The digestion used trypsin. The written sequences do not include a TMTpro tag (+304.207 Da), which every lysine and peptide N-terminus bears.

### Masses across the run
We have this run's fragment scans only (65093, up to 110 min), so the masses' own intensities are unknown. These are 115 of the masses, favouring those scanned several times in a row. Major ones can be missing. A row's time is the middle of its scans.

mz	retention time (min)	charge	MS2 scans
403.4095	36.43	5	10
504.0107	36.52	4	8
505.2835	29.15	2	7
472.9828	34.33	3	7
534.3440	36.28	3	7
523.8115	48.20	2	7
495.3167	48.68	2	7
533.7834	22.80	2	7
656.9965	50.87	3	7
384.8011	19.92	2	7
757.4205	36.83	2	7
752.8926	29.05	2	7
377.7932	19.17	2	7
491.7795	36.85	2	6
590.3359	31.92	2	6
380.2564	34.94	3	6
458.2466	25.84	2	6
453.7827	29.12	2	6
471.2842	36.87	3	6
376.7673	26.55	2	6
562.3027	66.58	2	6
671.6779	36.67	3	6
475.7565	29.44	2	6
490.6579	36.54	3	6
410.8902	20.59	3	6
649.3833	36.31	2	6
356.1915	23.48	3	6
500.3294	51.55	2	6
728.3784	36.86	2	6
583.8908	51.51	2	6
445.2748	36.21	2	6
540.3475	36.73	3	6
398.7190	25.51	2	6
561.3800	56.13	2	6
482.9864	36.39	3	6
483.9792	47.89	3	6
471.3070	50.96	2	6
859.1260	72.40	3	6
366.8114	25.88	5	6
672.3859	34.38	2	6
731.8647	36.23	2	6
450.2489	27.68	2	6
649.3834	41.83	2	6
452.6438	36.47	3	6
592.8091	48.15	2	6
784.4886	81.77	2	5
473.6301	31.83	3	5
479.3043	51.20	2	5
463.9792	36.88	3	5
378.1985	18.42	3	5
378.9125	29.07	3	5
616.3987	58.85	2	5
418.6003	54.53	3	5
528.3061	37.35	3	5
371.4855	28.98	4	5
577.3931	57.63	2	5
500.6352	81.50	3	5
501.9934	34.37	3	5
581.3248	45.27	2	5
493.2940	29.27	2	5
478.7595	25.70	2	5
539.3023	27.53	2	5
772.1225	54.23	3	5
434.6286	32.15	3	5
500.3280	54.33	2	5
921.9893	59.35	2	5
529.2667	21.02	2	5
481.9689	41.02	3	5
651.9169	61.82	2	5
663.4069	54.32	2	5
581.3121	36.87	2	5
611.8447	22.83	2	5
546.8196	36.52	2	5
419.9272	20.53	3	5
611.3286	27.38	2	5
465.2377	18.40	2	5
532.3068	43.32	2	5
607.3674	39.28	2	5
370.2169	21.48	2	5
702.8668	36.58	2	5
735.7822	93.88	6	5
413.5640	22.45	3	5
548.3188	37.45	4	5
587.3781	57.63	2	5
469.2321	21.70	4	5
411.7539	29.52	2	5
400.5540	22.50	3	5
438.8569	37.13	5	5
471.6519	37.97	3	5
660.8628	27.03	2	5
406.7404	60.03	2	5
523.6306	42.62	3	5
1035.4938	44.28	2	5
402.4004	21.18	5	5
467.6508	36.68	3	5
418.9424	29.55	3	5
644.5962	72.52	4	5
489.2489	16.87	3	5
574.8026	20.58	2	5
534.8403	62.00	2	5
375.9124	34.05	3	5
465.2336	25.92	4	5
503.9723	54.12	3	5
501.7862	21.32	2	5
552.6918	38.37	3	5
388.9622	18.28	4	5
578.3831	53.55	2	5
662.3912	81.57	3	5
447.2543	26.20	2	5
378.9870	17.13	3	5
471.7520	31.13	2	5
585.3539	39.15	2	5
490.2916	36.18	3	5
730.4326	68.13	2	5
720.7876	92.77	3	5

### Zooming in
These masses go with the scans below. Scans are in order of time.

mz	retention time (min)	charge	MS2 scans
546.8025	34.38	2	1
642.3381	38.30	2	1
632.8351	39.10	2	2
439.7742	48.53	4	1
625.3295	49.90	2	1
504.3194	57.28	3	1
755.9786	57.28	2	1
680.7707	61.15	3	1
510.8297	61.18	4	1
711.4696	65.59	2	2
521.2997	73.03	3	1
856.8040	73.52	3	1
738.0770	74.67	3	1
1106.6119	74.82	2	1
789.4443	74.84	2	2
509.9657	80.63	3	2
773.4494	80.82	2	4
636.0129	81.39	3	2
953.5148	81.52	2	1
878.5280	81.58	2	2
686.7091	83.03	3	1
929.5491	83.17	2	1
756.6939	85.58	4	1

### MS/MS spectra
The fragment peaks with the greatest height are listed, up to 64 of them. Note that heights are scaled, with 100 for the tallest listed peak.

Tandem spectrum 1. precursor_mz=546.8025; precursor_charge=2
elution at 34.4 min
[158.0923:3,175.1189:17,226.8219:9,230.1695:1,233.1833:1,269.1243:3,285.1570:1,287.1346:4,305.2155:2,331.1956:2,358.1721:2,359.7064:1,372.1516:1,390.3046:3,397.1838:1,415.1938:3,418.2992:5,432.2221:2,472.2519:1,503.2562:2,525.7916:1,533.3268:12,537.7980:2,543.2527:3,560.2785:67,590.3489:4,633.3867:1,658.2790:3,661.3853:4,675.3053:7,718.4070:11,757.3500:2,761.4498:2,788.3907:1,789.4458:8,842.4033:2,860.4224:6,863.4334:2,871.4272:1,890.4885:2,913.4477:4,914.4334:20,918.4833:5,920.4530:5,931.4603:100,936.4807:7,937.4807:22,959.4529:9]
Likeliest peptide: IDGAGAER - near certain, 99%
Peak assignments: 560.2785: y(6)+, 175.1189: y(1)+, 533.3268: b(2)+, 718.4070: b(5)+, 789.4458: b(6)+, 675.3053: y(7)+, 918.4833: b(7)+, 418.2992: b(1)+, 590.3489: b(3)+, 287.1346: y(2)-NH3+, 661.3853: b(4)+, 658.2790: y(7)-NH3+, 158.0923: y(1)-NH3+, 543.2527: y(6)-NH3+, 390.3046: a(1)+, 415.1938: y(4)-NH3+, 432.2221: y(4)+, 503.2562: y(5)+, 537.7980: p-H2O++, 890.4885: a(7)+, 305.2155: whole tag, 761.4498: a(6)+, 358.1721: y(3)-NH3+, 633.3867: a(4)+

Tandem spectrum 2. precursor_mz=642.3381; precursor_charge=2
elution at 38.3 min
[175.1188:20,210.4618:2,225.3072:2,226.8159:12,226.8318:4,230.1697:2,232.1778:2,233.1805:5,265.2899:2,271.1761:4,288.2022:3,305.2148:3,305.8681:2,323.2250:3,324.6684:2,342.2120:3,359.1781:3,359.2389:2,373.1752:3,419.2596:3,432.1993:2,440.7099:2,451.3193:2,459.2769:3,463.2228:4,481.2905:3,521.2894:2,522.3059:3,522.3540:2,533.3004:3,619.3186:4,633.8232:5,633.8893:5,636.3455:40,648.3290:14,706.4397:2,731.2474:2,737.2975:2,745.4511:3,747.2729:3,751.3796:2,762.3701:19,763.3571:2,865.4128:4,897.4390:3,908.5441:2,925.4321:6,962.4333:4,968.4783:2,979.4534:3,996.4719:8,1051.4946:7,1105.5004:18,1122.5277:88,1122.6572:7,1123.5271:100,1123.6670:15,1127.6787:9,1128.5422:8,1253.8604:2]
Likeliest peptide: NNDNYALR - near certain, 99%
Peak assignments: 636.3455: y(5)+, 175.1188: y(1)+, 762.3701: b(4)+, 648.3290: b(3)+, 996.4719: b(6)+, 925.4321: b(5)+, 633.8232: p-NH3++, 271.1761: y(2)-NH3+, 619.3186: y(5)-NH3+, 865.4128: y(7)+, 305.2148: whole tag, 533.3004: b(2)+, 522.3059: y(4)+, 419.2596: b(1)+, 288.2022: y(2)+, 897.4390: a(5)+, 342.2120: y(3)-NH3+, 979.4534: b(6)-NH3+, 751.3796: y(6)+, 359.2389: y(3)+, 968.4783: a(6)+

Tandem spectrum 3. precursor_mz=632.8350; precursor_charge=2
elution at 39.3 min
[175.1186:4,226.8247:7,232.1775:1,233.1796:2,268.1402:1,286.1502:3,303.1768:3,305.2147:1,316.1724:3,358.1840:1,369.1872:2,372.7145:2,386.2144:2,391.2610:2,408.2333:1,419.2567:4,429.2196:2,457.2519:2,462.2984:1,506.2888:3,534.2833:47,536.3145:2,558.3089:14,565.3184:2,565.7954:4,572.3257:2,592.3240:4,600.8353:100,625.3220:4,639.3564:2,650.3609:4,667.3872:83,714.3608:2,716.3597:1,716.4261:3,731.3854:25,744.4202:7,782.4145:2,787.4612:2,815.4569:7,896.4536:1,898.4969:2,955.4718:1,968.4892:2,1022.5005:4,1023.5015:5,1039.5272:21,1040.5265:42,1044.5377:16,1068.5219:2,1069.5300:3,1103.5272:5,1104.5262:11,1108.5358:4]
Likeliest peptide: NDPLAM(+15.99)QR - near certain, 99%
Peak assignments: 600.8353: p-CH4SO++, 667.3872: y(6)-CH4SO+, 534.2833: b(2)+, 731.3854: y(6)+, 815.4569: b(5)+, 744.4202: b(4)+, 419.2567: b(1)+, 175.1186: y(1)+, 716.4261: a(4)+, 286.1502: y(2)-NH3+, 303.1768: y(2)+, 506.2888: a(2)+, 898.4969: b(6)-CH4SO+, 391.2610: a(1)+, 782.4145: y(7)-CH4SO+, 457.2519: y(4)-CH4SO+, 386.2144: y(3)-CH4SO+, 714.3608: y(6)-NH3+, 787.4612: a(5)+, 305.2147: whole tag

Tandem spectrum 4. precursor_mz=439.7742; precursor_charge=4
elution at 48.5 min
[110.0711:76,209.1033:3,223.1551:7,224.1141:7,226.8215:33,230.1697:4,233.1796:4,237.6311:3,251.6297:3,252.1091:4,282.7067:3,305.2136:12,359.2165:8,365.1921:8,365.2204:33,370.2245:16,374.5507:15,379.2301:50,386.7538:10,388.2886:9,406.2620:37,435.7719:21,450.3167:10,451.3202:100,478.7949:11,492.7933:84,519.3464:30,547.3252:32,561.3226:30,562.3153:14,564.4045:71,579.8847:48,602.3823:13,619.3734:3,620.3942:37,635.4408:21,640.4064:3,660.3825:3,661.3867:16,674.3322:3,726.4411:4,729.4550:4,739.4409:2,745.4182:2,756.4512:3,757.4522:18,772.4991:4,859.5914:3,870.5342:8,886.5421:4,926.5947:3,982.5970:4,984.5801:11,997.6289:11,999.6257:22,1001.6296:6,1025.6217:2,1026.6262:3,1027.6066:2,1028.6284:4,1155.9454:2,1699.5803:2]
Likeliest peptide: TLTHINHALK - near certain, 99%
Peak assignments: 451.3202: y(1)+, 492.7933: b(6)++, 110.0711: imm(H), 564.4045: y(2)+, 379.2301: b(4)++, 406.2620: b(1)+, 620.3942: b(3)+, 561.3226: b(7)++, 519.3464: b(2)+, 999.6257: y(6)+, 435.7719: b(5)++, 635.4408: y(3)+, 757.4522: b(4)+, 370.2245: b(4)-H2O++, 374.5507: b(7)+++, 602.3823: b(3)-H2O+, 305.2136: whole tag, 984.5801: b(6)+, 386.7538: y(4)++, 365.1921: internal HIN, 870.5342: b(5)+, 224.1141: internal NH-CO, 252.1091: internal NH, 772.4991: y(4)+, 729.4550: a(4)+, 982.5970: y(6)-NH3+, 886.5421: y(5)+, 209.1033: internal HA, 282.7067: y(2)++, 619.3734: y(8)++, 739.4409: b(4)-H2O+

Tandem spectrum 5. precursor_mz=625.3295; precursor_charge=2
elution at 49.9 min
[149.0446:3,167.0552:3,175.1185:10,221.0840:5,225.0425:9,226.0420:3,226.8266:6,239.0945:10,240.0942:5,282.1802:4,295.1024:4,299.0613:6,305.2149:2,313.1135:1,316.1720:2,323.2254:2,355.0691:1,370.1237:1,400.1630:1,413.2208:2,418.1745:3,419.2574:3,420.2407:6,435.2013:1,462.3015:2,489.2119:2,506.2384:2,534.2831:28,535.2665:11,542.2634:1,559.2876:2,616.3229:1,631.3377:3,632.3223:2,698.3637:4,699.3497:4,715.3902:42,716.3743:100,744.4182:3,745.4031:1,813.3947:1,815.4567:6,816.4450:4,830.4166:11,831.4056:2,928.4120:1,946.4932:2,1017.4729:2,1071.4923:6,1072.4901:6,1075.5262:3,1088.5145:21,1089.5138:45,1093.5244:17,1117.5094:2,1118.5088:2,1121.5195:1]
Relative to scan 3, the neutral mass is about 15.01 Da lighter. Shared peaks include scan 3's b(1)+, b(2)+, b(4)+, b(5)+ and y(1)+. Shifted by that mass: that scan's y(6)+ to 716.3743.
Likeliest peptide: NDPLAMQ(+0.98)R - near certain, 99%
Peak assignments: 716.3743: y(6)+, 534.2831: b(2)+, 175.1185: y(1)+, 815.4567: b(5)+, 699.3497: y(6)-NH3+, 282.1802: internal PLA, 744.4182: b(4)+, 419.2574: b(1)+, 418.1745: y(3)-NH3+, 631.3377: b(3)+, 506.2384: y(4)+, 831.4056: y(7)+, 305.2149: whole tag, 946.4932: b(6)+, 413.2208: internal PLAM, 489.2119: y(4)-NH3+, 542.2634: internal PLAMQ(+0.98), 616.3229: p-H2O++, 813.3947: y(7)-H2O+, 435.2013: y(3)+

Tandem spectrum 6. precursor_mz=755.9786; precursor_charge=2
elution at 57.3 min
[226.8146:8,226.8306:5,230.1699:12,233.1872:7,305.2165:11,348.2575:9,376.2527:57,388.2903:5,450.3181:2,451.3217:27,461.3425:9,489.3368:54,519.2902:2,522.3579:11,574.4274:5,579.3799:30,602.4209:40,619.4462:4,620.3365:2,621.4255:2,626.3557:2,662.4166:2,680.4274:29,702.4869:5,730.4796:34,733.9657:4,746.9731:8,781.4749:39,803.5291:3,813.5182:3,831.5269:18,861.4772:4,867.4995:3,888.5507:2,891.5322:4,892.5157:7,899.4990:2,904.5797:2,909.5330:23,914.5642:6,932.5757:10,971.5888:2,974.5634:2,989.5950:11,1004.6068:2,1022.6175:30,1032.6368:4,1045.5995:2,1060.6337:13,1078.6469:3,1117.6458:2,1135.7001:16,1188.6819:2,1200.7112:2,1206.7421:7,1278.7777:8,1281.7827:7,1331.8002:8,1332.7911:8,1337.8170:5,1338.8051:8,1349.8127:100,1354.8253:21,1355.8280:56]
Likeliest peptide: AILQTTGAK - near certain, 99%
Peak assignments: 376.2527: b(1)+, 489.3368: b(2)+, 602.4209: b(3)+, 781.4749: y(5)+, 730.4796: b(4)+, 1022.6175: y(7)+, 579.3799: y(3)+, 680.4274: y(4)+, 451.3217: y(1)+, 909.5330: y(6)+, 831.5269: b(5)+, 1135.7001: y(8)+, 1060.6337: b(8)+, 522.3579: y(2)+, 989.5950: b(7)+, 305.2165: whole tag, 932.5757: b(6)+, 348.2575: a(1)+, 461.3425: a(2)+, 746.9731: p-H2O++, 892.5157: y(6)-NH3+, 914.5642: b(6)-H2O+, 702.4869: a(4)+, 574.4274: a(3)+, 1032.6368: a(8)+, 813.5182: b(5)-H2O+, 803.5291: a(5)+, 971.5888: b(7)-H2O+, 904.5797: a(6)+, 662.4166: y(4)-H2O+, 1004.6068: y(7)-H2O+

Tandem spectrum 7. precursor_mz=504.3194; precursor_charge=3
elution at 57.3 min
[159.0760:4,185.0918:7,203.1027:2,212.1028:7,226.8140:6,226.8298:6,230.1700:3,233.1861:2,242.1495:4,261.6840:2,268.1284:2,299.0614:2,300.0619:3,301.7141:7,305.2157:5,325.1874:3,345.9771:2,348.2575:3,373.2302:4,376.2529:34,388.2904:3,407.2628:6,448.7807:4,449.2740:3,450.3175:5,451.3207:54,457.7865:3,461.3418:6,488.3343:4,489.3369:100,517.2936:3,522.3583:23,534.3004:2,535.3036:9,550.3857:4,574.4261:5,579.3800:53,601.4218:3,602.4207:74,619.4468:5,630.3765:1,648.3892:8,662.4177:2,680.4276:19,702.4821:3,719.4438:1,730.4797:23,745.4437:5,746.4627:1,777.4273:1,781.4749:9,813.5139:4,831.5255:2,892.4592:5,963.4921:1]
Same neutral mass as scan 6, at another charge and at about the same time. Shared peaks include that scan's b(3)+, b(4)+, b(5)+, y(1)+, y(2)+, y(3)+, y(4)+ and y(5)+.
Likeliest peptide: AILQTTGAK - near certain, 99%
Peak assignments: 489.3369: b(2)+, 602.4207: b(3)+, 451.3207: y(1)+, 579.3800: y(3)+, 376.2529: b(1)+, 522.3583: y(2)+, 730.4797: b(4)+, 680.4276: y(4)+, 781.4749: y(5)+, 185.0918: internal TT-H2O, 461.3418: a(2)+, 305.2157: whole tag, 574.4261: a(3)+, 813.5139: b(5)-H2O+, 242.1495: internal LQ, 159.0760: internal TG, 348.2575: a(1)+, 702.4821: a(4)+, 662.4177: y(4)-H2O+, 261.6840: y(2)++, 831.5255: b(5)+, 203.1027: internal TT
Likely co-fragmented peptide: ETLEDAVK [z=3] - 535.3036: b(2)+, 550.3857: y(2)+, 648.3892: b(3)+, 777.4273: b(4)+, 892.4592: b(5)+, 963.4921: b(6)+

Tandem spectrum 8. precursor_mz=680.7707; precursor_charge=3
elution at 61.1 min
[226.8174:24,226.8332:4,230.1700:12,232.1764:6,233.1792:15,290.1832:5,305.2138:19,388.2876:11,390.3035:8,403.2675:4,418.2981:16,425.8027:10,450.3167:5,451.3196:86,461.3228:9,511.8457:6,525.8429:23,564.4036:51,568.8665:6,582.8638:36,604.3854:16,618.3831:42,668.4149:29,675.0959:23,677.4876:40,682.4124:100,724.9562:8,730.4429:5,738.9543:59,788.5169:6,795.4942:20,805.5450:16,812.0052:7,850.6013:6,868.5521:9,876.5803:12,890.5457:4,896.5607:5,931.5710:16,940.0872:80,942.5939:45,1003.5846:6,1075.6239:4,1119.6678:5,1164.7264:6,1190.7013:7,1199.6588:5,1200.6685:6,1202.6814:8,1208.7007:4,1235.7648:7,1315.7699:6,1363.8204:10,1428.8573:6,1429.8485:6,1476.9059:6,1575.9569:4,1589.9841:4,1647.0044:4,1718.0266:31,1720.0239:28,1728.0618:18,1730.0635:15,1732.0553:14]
Likeliest peptide: LKAENAQLIK - near certain, 99%
Peak assignments: 682.4124: b(7)++, 451.3196: y(1)+, 738.9543: b(8)++, 564.4036: y(2)+, 618.3831: b(6)++, 677.4876: y(3)+, 582.8638: b(5)++, 525.8429: b(4)++, 675.0959: p-NH3+++, 795.4942: b(9)++, 305.2138: whole tag, 418.2981: b(1)+, 805.5450: y(4)+, 876.5803: y(5)+, 1363.8204: b(7)+, 425.8027: b(2)++, 461.3228: b(3)++, 390.3035: a(1)+, 812.0052: y(9)++, 1190.7013: y(8)+, 1235.7648: b(6)+, 788.5169: y(4)-NH3+, 850.6013: b(2)+, 1164.7264: b(5)+, 1476.9059: b(8)+, 1119.6678: y(7)+, 730.4429: b(8)-NH3++, 1589.9841: b(9)+

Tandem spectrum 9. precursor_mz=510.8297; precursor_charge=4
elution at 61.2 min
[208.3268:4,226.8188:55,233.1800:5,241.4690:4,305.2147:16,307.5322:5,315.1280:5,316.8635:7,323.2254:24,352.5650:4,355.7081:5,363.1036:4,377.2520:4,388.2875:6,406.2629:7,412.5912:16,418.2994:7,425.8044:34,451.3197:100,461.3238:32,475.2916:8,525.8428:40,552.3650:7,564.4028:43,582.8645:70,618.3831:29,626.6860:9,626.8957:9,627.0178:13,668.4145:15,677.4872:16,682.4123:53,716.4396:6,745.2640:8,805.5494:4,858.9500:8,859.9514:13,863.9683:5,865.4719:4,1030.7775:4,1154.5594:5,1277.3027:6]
Same neutral mass as scan 8, in a different charge state and at about the same time. Recurring here: that scan's b(4)++, b(5)++, b(6)++, b(7)++, y(1)+, y(2)+, y(3)+ and y(4)+.
Likeliest peptide: LKAENAQLIK - near certain, 99%
Peak assignments: 451.3197: y(1)+, 582.8645: b(5)++, 682.4123: b(7)++, 564.4028: y(2)+, 525.8428: b(4)++, 425.8044: b(2)++, 461.3238: b(3)++, 618.3831: b(6)++, 305.2147: whole tag, 677.4872: y(3)+, 418.2994: b(1)+, 315.1280: internal AEN, 805.5494: y(4)+

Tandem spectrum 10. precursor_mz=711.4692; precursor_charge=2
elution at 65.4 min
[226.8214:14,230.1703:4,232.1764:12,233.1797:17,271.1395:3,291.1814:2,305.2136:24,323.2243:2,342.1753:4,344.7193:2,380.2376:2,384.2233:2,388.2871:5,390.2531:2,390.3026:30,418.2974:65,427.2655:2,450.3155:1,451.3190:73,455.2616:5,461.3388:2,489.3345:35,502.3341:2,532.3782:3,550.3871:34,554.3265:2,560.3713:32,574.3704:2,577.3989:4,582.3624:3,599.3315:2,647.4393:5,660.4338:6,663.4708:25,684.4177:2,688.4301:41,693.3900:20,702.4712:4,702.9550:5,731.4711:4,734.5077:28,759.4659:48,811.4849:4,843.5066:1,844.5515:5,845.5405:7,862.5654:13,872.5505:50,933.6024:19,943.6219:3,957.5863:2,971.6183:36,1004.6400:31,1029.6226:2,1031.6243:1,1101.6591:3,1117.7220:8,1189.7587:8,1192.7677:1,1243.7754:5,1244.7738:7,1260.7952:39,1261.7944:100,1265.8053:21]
Likeliest peptide: IAAQALVK - near certain, 99%
Peak assignments: 451.3190: y(1)+, 418.2974: b(1)+, 872.5505: b(6)+, 759.4659: b(5)+, 688.4301: b(4)+, 971.6183: b(7)+, 489.3345: b(2)+, 550.3871: y(2)+, 560.3713: b(3)+, 1004.6400: y(7)+, 390.3026: a(1)+, 734.5077: y(4)+, 663.4708: y(3)+, 305.2136: whole tag, 933.6024: y(6)+, 862.5654: y(5)+, 845.5405: y(5)-NH3+, 660.4338: a(4)+, 844.5515: a(6)+, 702.9550: p-NH3++, 342.1753: internal AAQA, 731.4711: a(5)+, 532.3782: a(3)+, 271.1395: internal AAQ, 943.6219: a(7)+, 461.3388: a(2)+, 384.2233: internal AQAL

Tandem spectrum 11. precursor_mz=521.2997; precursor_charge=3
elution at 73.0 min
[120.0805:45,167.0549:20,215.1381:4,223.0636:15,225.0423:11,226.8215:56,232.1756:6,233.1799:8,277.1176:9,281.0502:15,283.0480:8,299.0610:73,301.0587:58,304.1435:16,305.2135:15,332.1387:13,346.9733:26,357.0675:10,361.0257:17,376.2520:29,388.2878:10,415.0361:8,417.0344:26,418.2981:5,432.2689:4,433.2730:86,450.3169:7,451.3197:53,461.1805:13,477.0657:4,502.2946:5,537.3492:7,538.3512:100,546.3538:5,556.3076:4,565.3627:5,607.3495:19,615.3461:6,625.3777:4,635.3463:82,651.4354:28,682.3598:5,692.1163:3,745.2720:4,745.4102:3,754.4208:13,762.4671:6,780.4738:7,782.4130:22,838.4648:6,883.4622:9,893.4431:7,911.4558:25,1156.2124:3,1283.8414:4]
Likeliest peptide: AGW(+15.99)FELSK - very likely, 90%
Peak assignments: 538.3512: y(2)+, 433.2730: b(2)+, 635.3463: b(3)+, 451.3197: y(1)+, 120.0805: imm(F), 376.2520: b(1)+, 651.4354: y(3)+, 911.4558: b(5)+, 782.4130: b(4)+, 607.3495: a(3)+, 305.2135: whole tag, 754.4208: a(4)+, 277.1176: internal FE, 883.4622: a(5)+, 780.4738: y(4)+, 893.4431: b(5)-H2O+, 762.4671: y(4)-H2O+, 556.3076: y(6)-H2O++

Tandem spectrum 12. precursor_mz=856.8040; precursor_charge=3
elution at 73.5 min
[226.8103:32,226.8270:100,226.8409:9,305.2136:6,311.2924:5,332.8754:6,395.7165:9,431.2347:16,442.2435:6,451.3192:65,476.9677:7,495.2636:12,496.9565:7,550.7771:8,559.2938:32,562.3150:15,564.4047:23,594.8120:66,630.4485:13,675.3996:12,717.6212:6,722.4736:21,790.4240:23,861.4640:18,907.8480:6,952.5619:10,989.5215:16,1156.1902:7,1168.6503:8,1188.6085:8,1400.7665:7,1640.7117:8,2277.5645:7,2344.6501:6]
Likeliest peptide: QELDAQQALVSETEGTIK - near certain, 99%
Peak assignments: 451.3192: y(1)+, 790.4240: b(4)+, 564.4047: y(2)+, 722.4736: y(4)+, 861.4640: b(5)+, 989.5215: b(6)+, 562.3150: b(2)+, 675.3996: b(3)+, 952.5619: y(6)+, 1188.6085: b(8)+, 1400.7665: b(10)+, 305.2136: whole tag

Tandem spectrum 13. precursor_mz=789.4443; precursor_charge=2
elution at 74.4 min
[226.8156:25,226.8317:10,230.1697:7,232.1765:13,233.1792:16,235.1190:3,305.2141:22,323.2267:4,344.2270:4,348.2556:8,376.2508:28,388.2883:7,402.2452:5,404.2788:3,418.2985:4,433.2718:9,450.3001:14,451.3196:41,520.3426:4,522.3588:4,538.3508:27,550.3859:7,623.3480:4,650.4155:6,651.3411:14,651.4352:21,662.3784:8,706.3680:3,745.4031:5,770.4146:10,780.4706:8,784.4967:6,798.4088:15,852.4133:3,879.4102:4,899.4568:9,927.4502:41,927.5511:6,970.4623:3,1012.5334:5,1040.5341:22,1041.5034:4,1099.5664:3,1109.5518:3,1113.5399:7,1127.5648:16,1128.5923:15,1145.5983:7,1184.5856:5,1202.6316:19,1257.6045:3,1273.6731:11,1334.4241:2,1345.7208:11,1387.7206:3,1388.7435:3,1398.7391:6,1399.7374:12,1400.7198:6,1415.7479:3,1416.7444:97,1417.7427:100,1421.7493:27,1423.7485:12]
Compared with scan 11, the neutral mass is about 16.00 Da heavier. Shared peaks include that scan's b(1)+, b(2)+, y(1)+, y(2)+, y(3)+ and y(4)+. Shifted by that mass: scan 11's b(3)+ to 651.3411, b(4)+ to 798.4088, b(5)+ to 927.4502.
Likeliest peptide: AGW(+31.99)FELSK - very likely, 90%
Peak assignments: 451.3196: y(1)+, 927.4502: b(5)+, 376.2508: b(1)+, 538.3508: y(2)+, 305.2141: whole tag, 1040.5341: b(6)+, 651.4352: y(3)+, 1202.6316: y(7)+, 1127.5648: b(7)+, 1128.5923: y(6)-NH3+, 798.4088: b(4)+, 651.3411: b(3)+, 770.4146: a(4)+, 899.4568: a(5)+, 433.2718: b(2)+, 780.4706: y(4)+, 348.2556: a(1)+, 927.5511: y(5)+, 1012.5334: a(6)+, 623.3480: a(3)+, 520.3426: y(2)-H2O+, 1109.5518: b(7)-H2O+, 1099.5664: a(7)+

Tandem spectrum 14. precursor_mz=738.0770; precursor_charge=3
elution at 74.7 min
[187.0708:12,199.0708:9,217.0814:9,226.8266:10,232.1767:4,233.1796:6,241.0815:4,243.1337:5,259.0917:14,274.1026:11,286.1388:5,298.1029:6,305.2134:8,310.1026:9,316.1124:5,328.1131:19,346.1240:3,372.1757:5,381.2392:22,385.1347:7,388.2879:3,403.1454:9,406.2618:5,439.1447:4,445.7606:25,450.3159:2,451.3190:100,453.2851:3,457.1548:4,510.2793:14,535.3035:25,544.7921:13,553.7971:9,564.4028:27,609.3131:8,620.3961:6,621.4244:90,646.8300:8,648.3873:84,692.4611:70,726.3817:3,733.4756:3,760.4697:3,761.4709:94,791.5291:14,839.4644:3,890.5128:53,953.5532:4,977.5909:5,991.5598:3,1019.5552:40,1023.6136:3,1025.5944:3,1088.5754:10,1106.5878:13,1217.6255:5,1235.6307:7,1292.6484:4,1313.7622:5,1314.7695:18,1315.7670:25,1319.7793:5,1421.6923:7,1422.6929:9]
Likeliest peptide: TEIIEESEGEVAGIK - near certain, 99%
Peak assignments: 451.3190: y(1)+, 761.4709: b(4)+, 621.4244: y(3)+, 648.3873: b(3)+, 692.4611: y(4)+, 890.5128: b(5)+, 1019.5552: b(6)+, 564.4028: y(2)+, 535.3035: b(2)+, 328.1131: internal EES-H2O, 259.0917: internal EE, 791.5291: y(5)+, 1106.5878: b(7)+, 187.0708: internal EG, 274.1026: internal SEG, 1088.5754: b(7)-H2O+, 217.0814: internal ES, 199.0708: internal ES-H2O, 1422.6929: b(10)+ isotope, 403.1454: internal ESEG, 305.2134: whole tag, 1235.6307: b(8)+, 1421.6923: b(10)+, 298.1029: internal EGE-H2O, 620.3961: a(3)+, 406.2618: b(1)+, 1217.6255: b(8)-H2O+, 243.1337: internal EI, 977.5909: y(7)+, 286.1388: internal GEV, 372.1757: internal IEE, 316.1124: internal EGE, 241.0815: internal EE-H2O, 1292.6484: b(9)+, 346.1240: internal EES, 733.4756: a(4)+, 991.5598: a(6)+, 839.4644: y(13)++, 726.3817: y(11)++

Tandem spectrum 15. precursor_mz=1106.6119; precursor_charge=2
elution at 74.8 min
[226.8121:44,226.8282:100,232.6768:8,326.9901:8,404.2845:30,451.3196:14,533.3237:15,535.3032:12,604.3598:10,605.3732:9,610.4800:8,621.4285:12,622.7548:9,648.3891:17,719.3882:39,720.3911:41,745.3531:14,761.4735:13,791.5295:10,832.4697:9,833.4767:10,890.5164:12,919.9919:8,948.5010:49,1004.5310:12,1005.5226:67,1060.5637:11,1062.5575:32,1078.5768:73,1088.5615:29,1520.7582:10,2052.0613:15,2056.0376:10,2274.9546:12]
The same neutral mass as scan 14, in a different charge state and at about the same time. Recurring here: that scan's b(2)+, b(3)+, b(4)+, b(5)+, y(1)+, y(3)+ and y(5)+.
Likeliest peptide: TEIIEESEGEVAGIK - near certain, 99%
Peak assignments: 648.3891: b(3)+, 451.3196: y(1)+, 761.4735: b(4)+, 621.4285: y(3)+, 890.5164: b(5)+, 535.3032: b(2)+, 1520.7582: b(11)+, 791.5295: y(5)+

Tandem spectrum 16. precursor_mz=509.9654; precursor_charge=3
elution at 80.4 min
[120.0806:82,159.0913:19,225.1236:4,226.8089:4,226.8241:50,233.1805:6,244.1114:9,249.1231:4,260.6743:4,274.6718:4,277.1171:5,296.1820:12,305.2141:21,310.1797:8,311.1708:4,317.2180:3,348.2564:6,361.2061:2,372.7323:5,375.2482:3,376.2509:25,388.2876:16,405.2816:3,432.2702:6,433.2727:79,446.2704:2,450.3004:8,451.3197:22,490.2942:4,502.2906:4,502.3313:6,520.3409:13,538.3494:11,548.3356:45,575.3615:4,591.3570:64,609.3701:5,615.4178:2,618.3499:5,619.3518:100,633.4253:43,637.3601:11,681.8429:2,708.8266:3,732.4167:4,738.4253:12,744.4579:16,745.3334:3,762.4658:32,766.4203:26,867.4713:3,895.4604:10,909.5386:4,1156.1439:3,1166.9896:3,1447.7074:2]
Relative to scan 11, this peptide measures about 34.00 Da lighter. Shared peaks include that scan's b(1)+, b(2)+ and y(1)+.
Likeliest peptide: AGWFELS(-18.01)K - very likely, 90%
Peak assignments: 619.3518: b(3)+, 120.0806: imm(F), 433.2727: b(2)+, 591.3570: a(3)+, 633.4253: y(3)+, 762.4658: y(4)+, 766.4203: b(4)+, 376.2509: b(1)+, 451.3197: y(1)+, 305.2141: whole tag, 159.0913: imm(W), 744.4579: y(4)-H2O+, 520.3409: y(2)+, 738.4253: a(4)+, 895.4604: b(5)+, 502.3313: y(2)-H2O+, 348.2564: a(1)+, 372.7323: y(4)-H2O++, 277.1171: internal FE, 909.5386: y(5)+, 249.1231: internal FE-CO, 260.6743: y(2)++, 867.4713: a(5)+, 405.2816: a(2)+, 317.2180: y(3)++, 446.2704: y(5)-H2O++, 615.4178: y(3)-H2O+

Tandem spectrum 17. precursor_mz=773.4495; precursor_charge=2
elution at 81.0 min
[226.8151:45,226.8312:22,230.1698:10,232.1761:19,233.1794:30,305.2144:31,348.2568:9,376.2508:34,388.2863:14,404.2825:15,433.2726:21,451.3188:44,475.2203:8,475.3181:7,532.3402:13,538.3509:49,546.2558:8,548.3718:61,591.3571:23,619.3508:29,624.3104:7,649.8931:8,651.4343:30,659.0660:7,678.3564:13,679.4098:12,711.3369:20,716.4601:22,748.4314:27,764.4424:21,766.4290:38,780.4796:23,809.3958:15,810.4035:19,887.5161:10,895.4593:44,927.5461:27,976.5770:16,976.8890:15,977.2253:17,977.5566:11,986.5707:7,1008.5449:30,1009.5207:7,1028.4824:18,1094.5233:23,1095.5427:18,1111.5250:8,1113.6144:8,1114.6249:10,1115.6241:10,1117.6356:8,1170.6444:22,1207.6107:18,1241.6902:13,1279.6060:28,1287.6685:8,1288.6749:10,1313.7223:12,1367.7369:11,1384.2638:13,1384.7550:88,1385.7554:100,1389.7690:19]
Compared with scan 11, the neutral mass is about 15.99 Da lighter. The peaks in common include that scan's b(1)+, b(2)+, y(1)+, y(2)+, y(3)+ and y(4)+. Moved by the same mass: scan 11's b(3)+ to 619.3508, b(5)+ to 895.4593.
Likeliest peptide: AGWFELSK - near certain, 99%
Peak assignments: 538.3509: y(2)+, 451.3188: y(1)+, 895.4593: b(5)+, 376.2508: b(1)+, 305.2144: whole tag, 1008.5449: b(6)+, 651.4343: y(3)+, 619.3508: b(3)+, 927.5461: y(5)+, 780.4796: y(4)+, 591.3571: a(3)+, 1170.6444: y(7)+, 433.2726: b(2)+, 764.4424: p-H2O++, 1115.6241: y(6)+ 2nd isotope, 1114.6249: y(6)+ isotope, 348.2568: a(1)+, 1113.6144: y(6)+
Likely co-fragmented peptide: VAGFSPIPAM(+15.99)SMVSYASGAR [z=3] - 475.3181: b(2)+, 532.3402: b(3)+, 624.3104: y(6)+, 679.4098: b(4)+, 711.3369: y(7)+, 810.4035: y(8)+, 976.5770: b(7)+, 1028.4824: y(10)+

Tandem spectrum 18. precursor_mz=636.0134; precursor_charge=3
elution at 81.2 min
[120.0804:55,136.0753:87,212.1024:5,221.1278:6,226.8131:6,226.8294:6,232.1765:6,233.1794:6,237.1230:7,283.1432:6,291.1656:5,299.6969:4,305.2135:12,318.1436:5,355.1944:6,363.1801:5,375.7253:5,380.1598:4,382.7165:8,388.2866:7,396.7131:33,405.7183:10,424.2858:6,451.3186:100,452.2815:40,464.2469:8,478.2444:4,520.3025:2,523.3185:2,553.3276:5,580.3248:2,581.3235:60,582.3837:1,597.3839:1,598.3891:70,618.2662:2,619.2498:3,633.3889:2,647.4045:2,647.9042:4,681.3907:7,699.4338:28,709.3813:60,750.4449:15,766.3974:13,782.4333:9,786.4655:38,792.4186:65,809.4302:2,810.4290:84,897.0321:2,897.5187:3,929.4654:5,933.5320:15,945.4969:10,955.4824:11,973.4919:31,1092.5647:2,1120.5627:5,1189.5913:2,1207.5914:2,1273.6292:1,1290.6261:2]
Likeliest peptide: FEQTYFSTFK - near certain, 99%
Peak assignments: 451.3186: y(1)+, 136.0753: imm(Y), 810.4290: b(4)+, 598.3891: y(2)+, 792.4186: b(4)-H2O+, 581.3235: b(2)+, 709.3813: b(3)+, 120.0804: imm(F), 452.2815: b(1)+, 786.4655: y(4)+, 973.4919: b(5)+, 699.4338: y(3)+, 933.5320: y(5)+, 305.2135: whole tag, 955.4824: b(5)-H2O+, 945.4969: a(5)+, 782.4333: a(4)+, 681.3907: a(3)+, 424.2858: a(1)+, 1120.5627: b(6)+, 553.3276: a(2)+, 299.6969: y(2)++, 1189.5913: b(7)-H2O+, 1092.5647: a(6)+, 1290.6261: b(8)-H2O+, 1207.5914: b(7)+

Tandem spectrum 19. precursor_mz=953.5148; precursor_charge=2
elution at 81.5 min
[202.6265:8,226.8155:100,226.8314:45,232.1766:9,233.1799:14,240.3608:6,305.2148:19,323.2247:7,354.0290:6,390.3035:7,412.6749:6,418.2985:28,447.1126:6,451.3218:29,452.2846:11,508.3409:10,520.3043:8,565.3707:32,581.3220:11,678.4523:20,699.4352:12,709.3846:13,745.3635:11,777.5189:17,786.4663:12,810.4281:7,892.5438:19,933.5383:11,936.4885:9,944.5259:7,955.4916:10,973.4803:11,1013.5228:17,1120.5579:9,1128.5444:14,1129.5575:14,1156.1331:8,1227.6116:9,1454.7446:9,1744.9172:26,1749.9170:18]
Same neutral mass as scan 18, at another charge and at about the same time. Recurring here: scan 18's b(3)+, b(4)+, b(5)+, b(6)+, y(1)+, y(3)+, y(4)+ and y(5)+.
Likeliest peptide: FEQTYFSTFK - near certain, 99%
Peak assignments: 451.3218: y(1)+, 305.2148: whole tag, 709.3846: b(3)+, 786.4663: y(4)+, 699.4352: y(3)+, 933.5383: y(5)+, 452.2846: b(1)+, 581.3220: b(2)+, 973.4803: b(5)+, 955.4916: b(5)-H2O+, 1454.7446: y(9)+, 1120.5579: b(6)+, 944.5259: p-H2O++, 810.4281: b(4)+

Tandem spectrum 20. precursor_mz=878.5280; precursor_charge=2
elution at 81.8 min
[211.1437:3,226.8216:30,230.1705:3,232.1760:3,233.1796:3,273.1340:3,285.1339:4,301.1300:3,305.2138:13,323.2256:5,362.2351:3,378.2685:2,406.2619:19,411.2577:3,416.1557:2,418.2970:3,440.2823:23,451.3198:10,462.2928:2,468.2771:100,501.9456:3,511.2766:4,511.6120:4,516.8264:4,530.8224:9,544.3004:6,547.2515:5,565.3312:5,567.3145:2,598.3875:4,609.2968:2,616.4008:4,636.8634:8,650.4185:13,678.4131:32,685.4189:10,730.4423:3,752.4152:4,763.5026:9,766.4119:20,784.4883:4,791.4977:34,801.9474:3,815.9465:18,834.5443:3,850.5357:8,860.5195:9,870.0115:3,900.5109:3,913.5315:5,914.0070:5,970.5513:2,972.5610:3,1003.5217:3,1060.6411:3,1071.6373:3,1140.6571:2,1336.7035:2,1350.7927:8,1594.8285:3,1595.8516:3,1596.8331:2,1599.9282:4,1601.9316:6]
Likeliest peptide: TPLNLEVSFK - very likely, 90%
Peak assignments: 406.2619: b(1)+, 305.2138: whole tag, 451.3198: y(1)+, 685.4189: y(3)+, 1350.7927: y(9)+, 913.5315: y(5)+, 784.4883: y(4)+, 598.3875: y(2)+, 616.4008: b(3)+, 1071.6373: b(7)+, 972.5610: b(6)+, 730.4423: b(4)+, 870.0115: p-NH3++, 1140.6571: y(7)+, 378.2685: a(1)+

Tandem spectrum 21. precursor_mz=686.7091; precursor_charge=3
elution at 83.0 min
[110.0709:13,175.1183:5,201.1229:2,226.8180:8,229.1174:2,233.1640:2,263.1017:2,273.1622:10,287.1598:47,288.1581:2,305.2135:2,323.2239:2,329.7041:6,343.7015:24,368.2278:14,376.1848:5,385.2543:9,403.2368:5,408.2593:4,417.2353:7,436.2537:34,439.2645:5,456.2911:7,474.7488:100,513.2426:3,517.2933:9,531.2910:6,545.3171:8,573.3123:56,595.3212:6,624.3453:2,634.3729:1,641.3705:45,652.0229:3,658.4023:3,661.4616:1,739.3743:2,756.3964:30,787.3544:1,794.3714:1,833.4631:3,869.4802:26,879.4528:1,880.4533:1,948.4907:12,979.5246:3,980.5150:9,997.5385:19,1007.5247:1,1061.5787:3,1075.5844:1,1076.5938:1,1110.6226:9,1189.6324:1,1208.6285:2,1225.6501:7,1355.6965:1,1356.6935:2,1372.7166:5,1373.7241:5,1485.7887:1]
Likeliest peptide: MHLFDIQLDGQAPLR - near certain, 99%
Peak assignments: 474.7488: b(5)++, 573.3123: b(2)+, 287.1598: b(2)++, 641.3705: y(6)+, 436.2537: b(1)+, 756.3964: y(7)+, 869.4802: y(8)+, 343.7015: b(3)++, 997.5385: y(9)+, 368.2278: y(3)-NH3+, 110.0709: imm(H), 948.4907: b(5)+, 1110.6226: y(10)+, 980.5150: y(9)-NH3+, 385.2543: y(3)+, 545.3171: a(2)+, 1225.6501: y(11)+, 456.2911: y(4)+, 417.2353: b(4)++, 531.2910: b(6)++, 595.3212: b(7)++, 1373.7241: y(12)+ isotope, 1372.7166: y(12)+, 376.1848: internal LFD, 439.2645: y(4)-NH3+, 175.1183: y(1)+, 408.2593: a(1)+, 979.5246: y(9)-H2O+, 658.4023: a(3)+, 513.2426: internal HLFD, 1061.5787: b(6)+, 833.4631: b(4)+, 305.2135: whole tag, 1208.6285: y(11)-NH3+, 263.1017: internal FD, 201.1229: internal DI-CO, 1356.6935: y(12)-NH3+ isotope, 739.3743: y(7)-NH3+, 624.3453: y(6)-NH3+, 229.1174: internal DI, 1189.6324: b(7)+, 1485.7887: y(13)+, 1355.6965: y(12)-NH3+

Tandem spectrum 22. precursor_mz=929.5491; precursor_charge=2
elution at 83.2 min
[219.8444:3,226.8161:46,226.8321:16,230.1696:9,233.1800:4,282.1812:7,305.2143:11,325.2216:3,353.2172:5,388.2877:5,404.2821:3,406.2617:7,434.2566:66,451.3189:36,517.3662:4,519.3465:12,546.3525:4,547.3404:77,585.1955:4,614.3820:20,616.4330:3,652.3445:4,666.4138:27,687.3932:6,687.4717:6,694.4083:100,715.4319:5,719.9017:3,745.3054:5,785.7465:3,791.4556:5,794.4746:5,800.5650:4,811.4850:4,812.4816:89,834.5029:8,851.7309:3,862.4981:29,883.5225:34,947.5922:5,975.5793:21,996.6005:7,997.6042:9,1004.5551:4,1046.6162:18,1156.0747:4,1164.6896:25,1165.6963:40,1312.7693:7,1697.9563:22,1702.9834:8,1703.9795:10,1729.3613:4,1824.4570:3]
Likeliest peptide: ELFPAIAPTYK - near certain, 99%
Peak assignments: 694.4083: b(3)+, 812.4816: y(4)+, 547.3404: b(2)+, 434.2566: b(1)+, 451.3189: y(1)+, 883.5225: y(5)+, 862.4981: b(5)+, 666.4138: a(3)+, 1164.6896: y(8)+, 975.5793: b(6)+, 614.3820: y(2)+, 1046.6162: b(7)+, 519.3465: a(2)+, 305.2143: whole tag, 834.5029: a(5)+, 406.2617: a(1)+, 996.6005: y(6)+, 282.1812: internal PAI, 947.5922: a(6)+, 353.2172: internal PAIA, 794.4746: y(4)-H2O+, 791.4556: b(4)+, 715.4319: y(3)+

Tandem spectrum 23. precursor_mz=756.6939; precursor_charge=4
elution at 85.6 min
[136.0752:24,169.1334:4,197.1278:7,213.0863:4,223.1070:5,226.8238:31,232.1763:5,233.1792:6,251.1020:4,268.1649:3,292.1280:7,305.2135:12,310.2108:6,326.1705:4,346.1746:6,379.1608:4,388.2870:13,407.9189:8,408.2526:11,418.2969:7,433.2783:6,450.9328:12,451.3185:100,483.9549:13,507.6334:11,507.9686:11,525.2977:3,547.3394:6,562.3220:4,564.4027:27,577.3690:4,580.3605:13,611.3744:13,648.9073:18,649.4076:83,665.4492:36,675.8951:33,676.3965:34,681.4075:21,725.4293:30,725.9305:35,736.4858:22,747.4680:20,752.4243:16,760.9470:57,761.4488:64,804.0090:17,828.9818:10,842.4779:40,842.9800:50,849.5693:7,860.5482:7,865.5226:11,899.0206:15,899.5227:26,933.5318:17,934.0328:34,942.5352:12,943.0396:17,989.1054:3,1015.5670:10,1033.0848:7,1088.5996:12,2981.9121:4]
Likeliest peptide: LEQNKEVAYLSYQLATIK - near certain, 99%
Peak assignments: 451.3185: y(1)+, 761.4488: b(8)++ isotope, 760.9470: b(8)++, 842.9800: b(9)++ isotope, 842.4779: b(9)++, 665.4492: y(3)+, 725.9305: b(7)++ isotope, 934.0328: b(11)-H2O++ isotope, 676.3965: internal NKE, 675.8951: b(6)++, 725.4293: b(7)++, 564.4027: y(2)+, 899.5227: b(10)++ isotope, 136.0752: imm(Y), 736.4858: y(4)+, 943.0396: b(11)++ isotope, 933.5318: b(11)-H2O++, 899.0206: b(10)++, 611.3744: b(5)++, 305.2135: whole tag, 942.5352: b(11)++, 828.9818: y(12)-NH3++, 418.2969: b(1)+, 849.5693: y(5)+, 292.1280: internal YQ, 547.3394: b(2)+, 223.1070: internal SY-CO, 379.1608: internal SYQ, 251.1020: internal SY

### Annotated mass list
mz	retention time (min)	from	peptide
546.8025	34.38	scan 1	IDGAGAER
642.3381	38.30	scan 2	NNDNYALR
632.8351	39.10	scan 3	NDPLAM(+15.99)QR
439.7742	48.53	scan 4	TLTHINHALK
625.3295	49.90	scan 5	NDPLAMQ(+0.98)R
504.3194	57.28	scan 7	AILQTTGAK
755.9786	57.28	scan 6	AILQTTGAK
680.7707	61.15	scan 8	LKAENAQLIK
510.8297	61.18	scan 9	LKAENAQLIK
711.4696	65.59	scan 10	IAAQALVK
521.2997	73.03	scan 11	AGW(+15.99)FELSK
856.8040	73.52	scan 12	QELDAQQALVSETEGTIK
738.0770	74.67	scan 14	TEIIEESEGEVAGIK
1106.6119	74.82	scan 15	TEIIEESEGEVAGIK
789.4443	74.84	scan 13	AGW(+31.99)FELSK
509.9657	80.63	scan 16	AGWFELS(-18.01)K
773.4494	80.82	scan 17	AGWFELSK
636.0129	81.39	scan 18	FEQTYFSTFK
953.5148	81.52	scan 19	FEQTYFSTFK
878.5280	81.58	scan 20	TPLNLEVSFK
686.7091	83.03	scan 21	MHLFDIQLDGQAPLR
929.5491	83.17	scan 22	ELFPAIAPTYK
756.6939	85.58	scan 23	LEQNKEVAYLSYQLATIK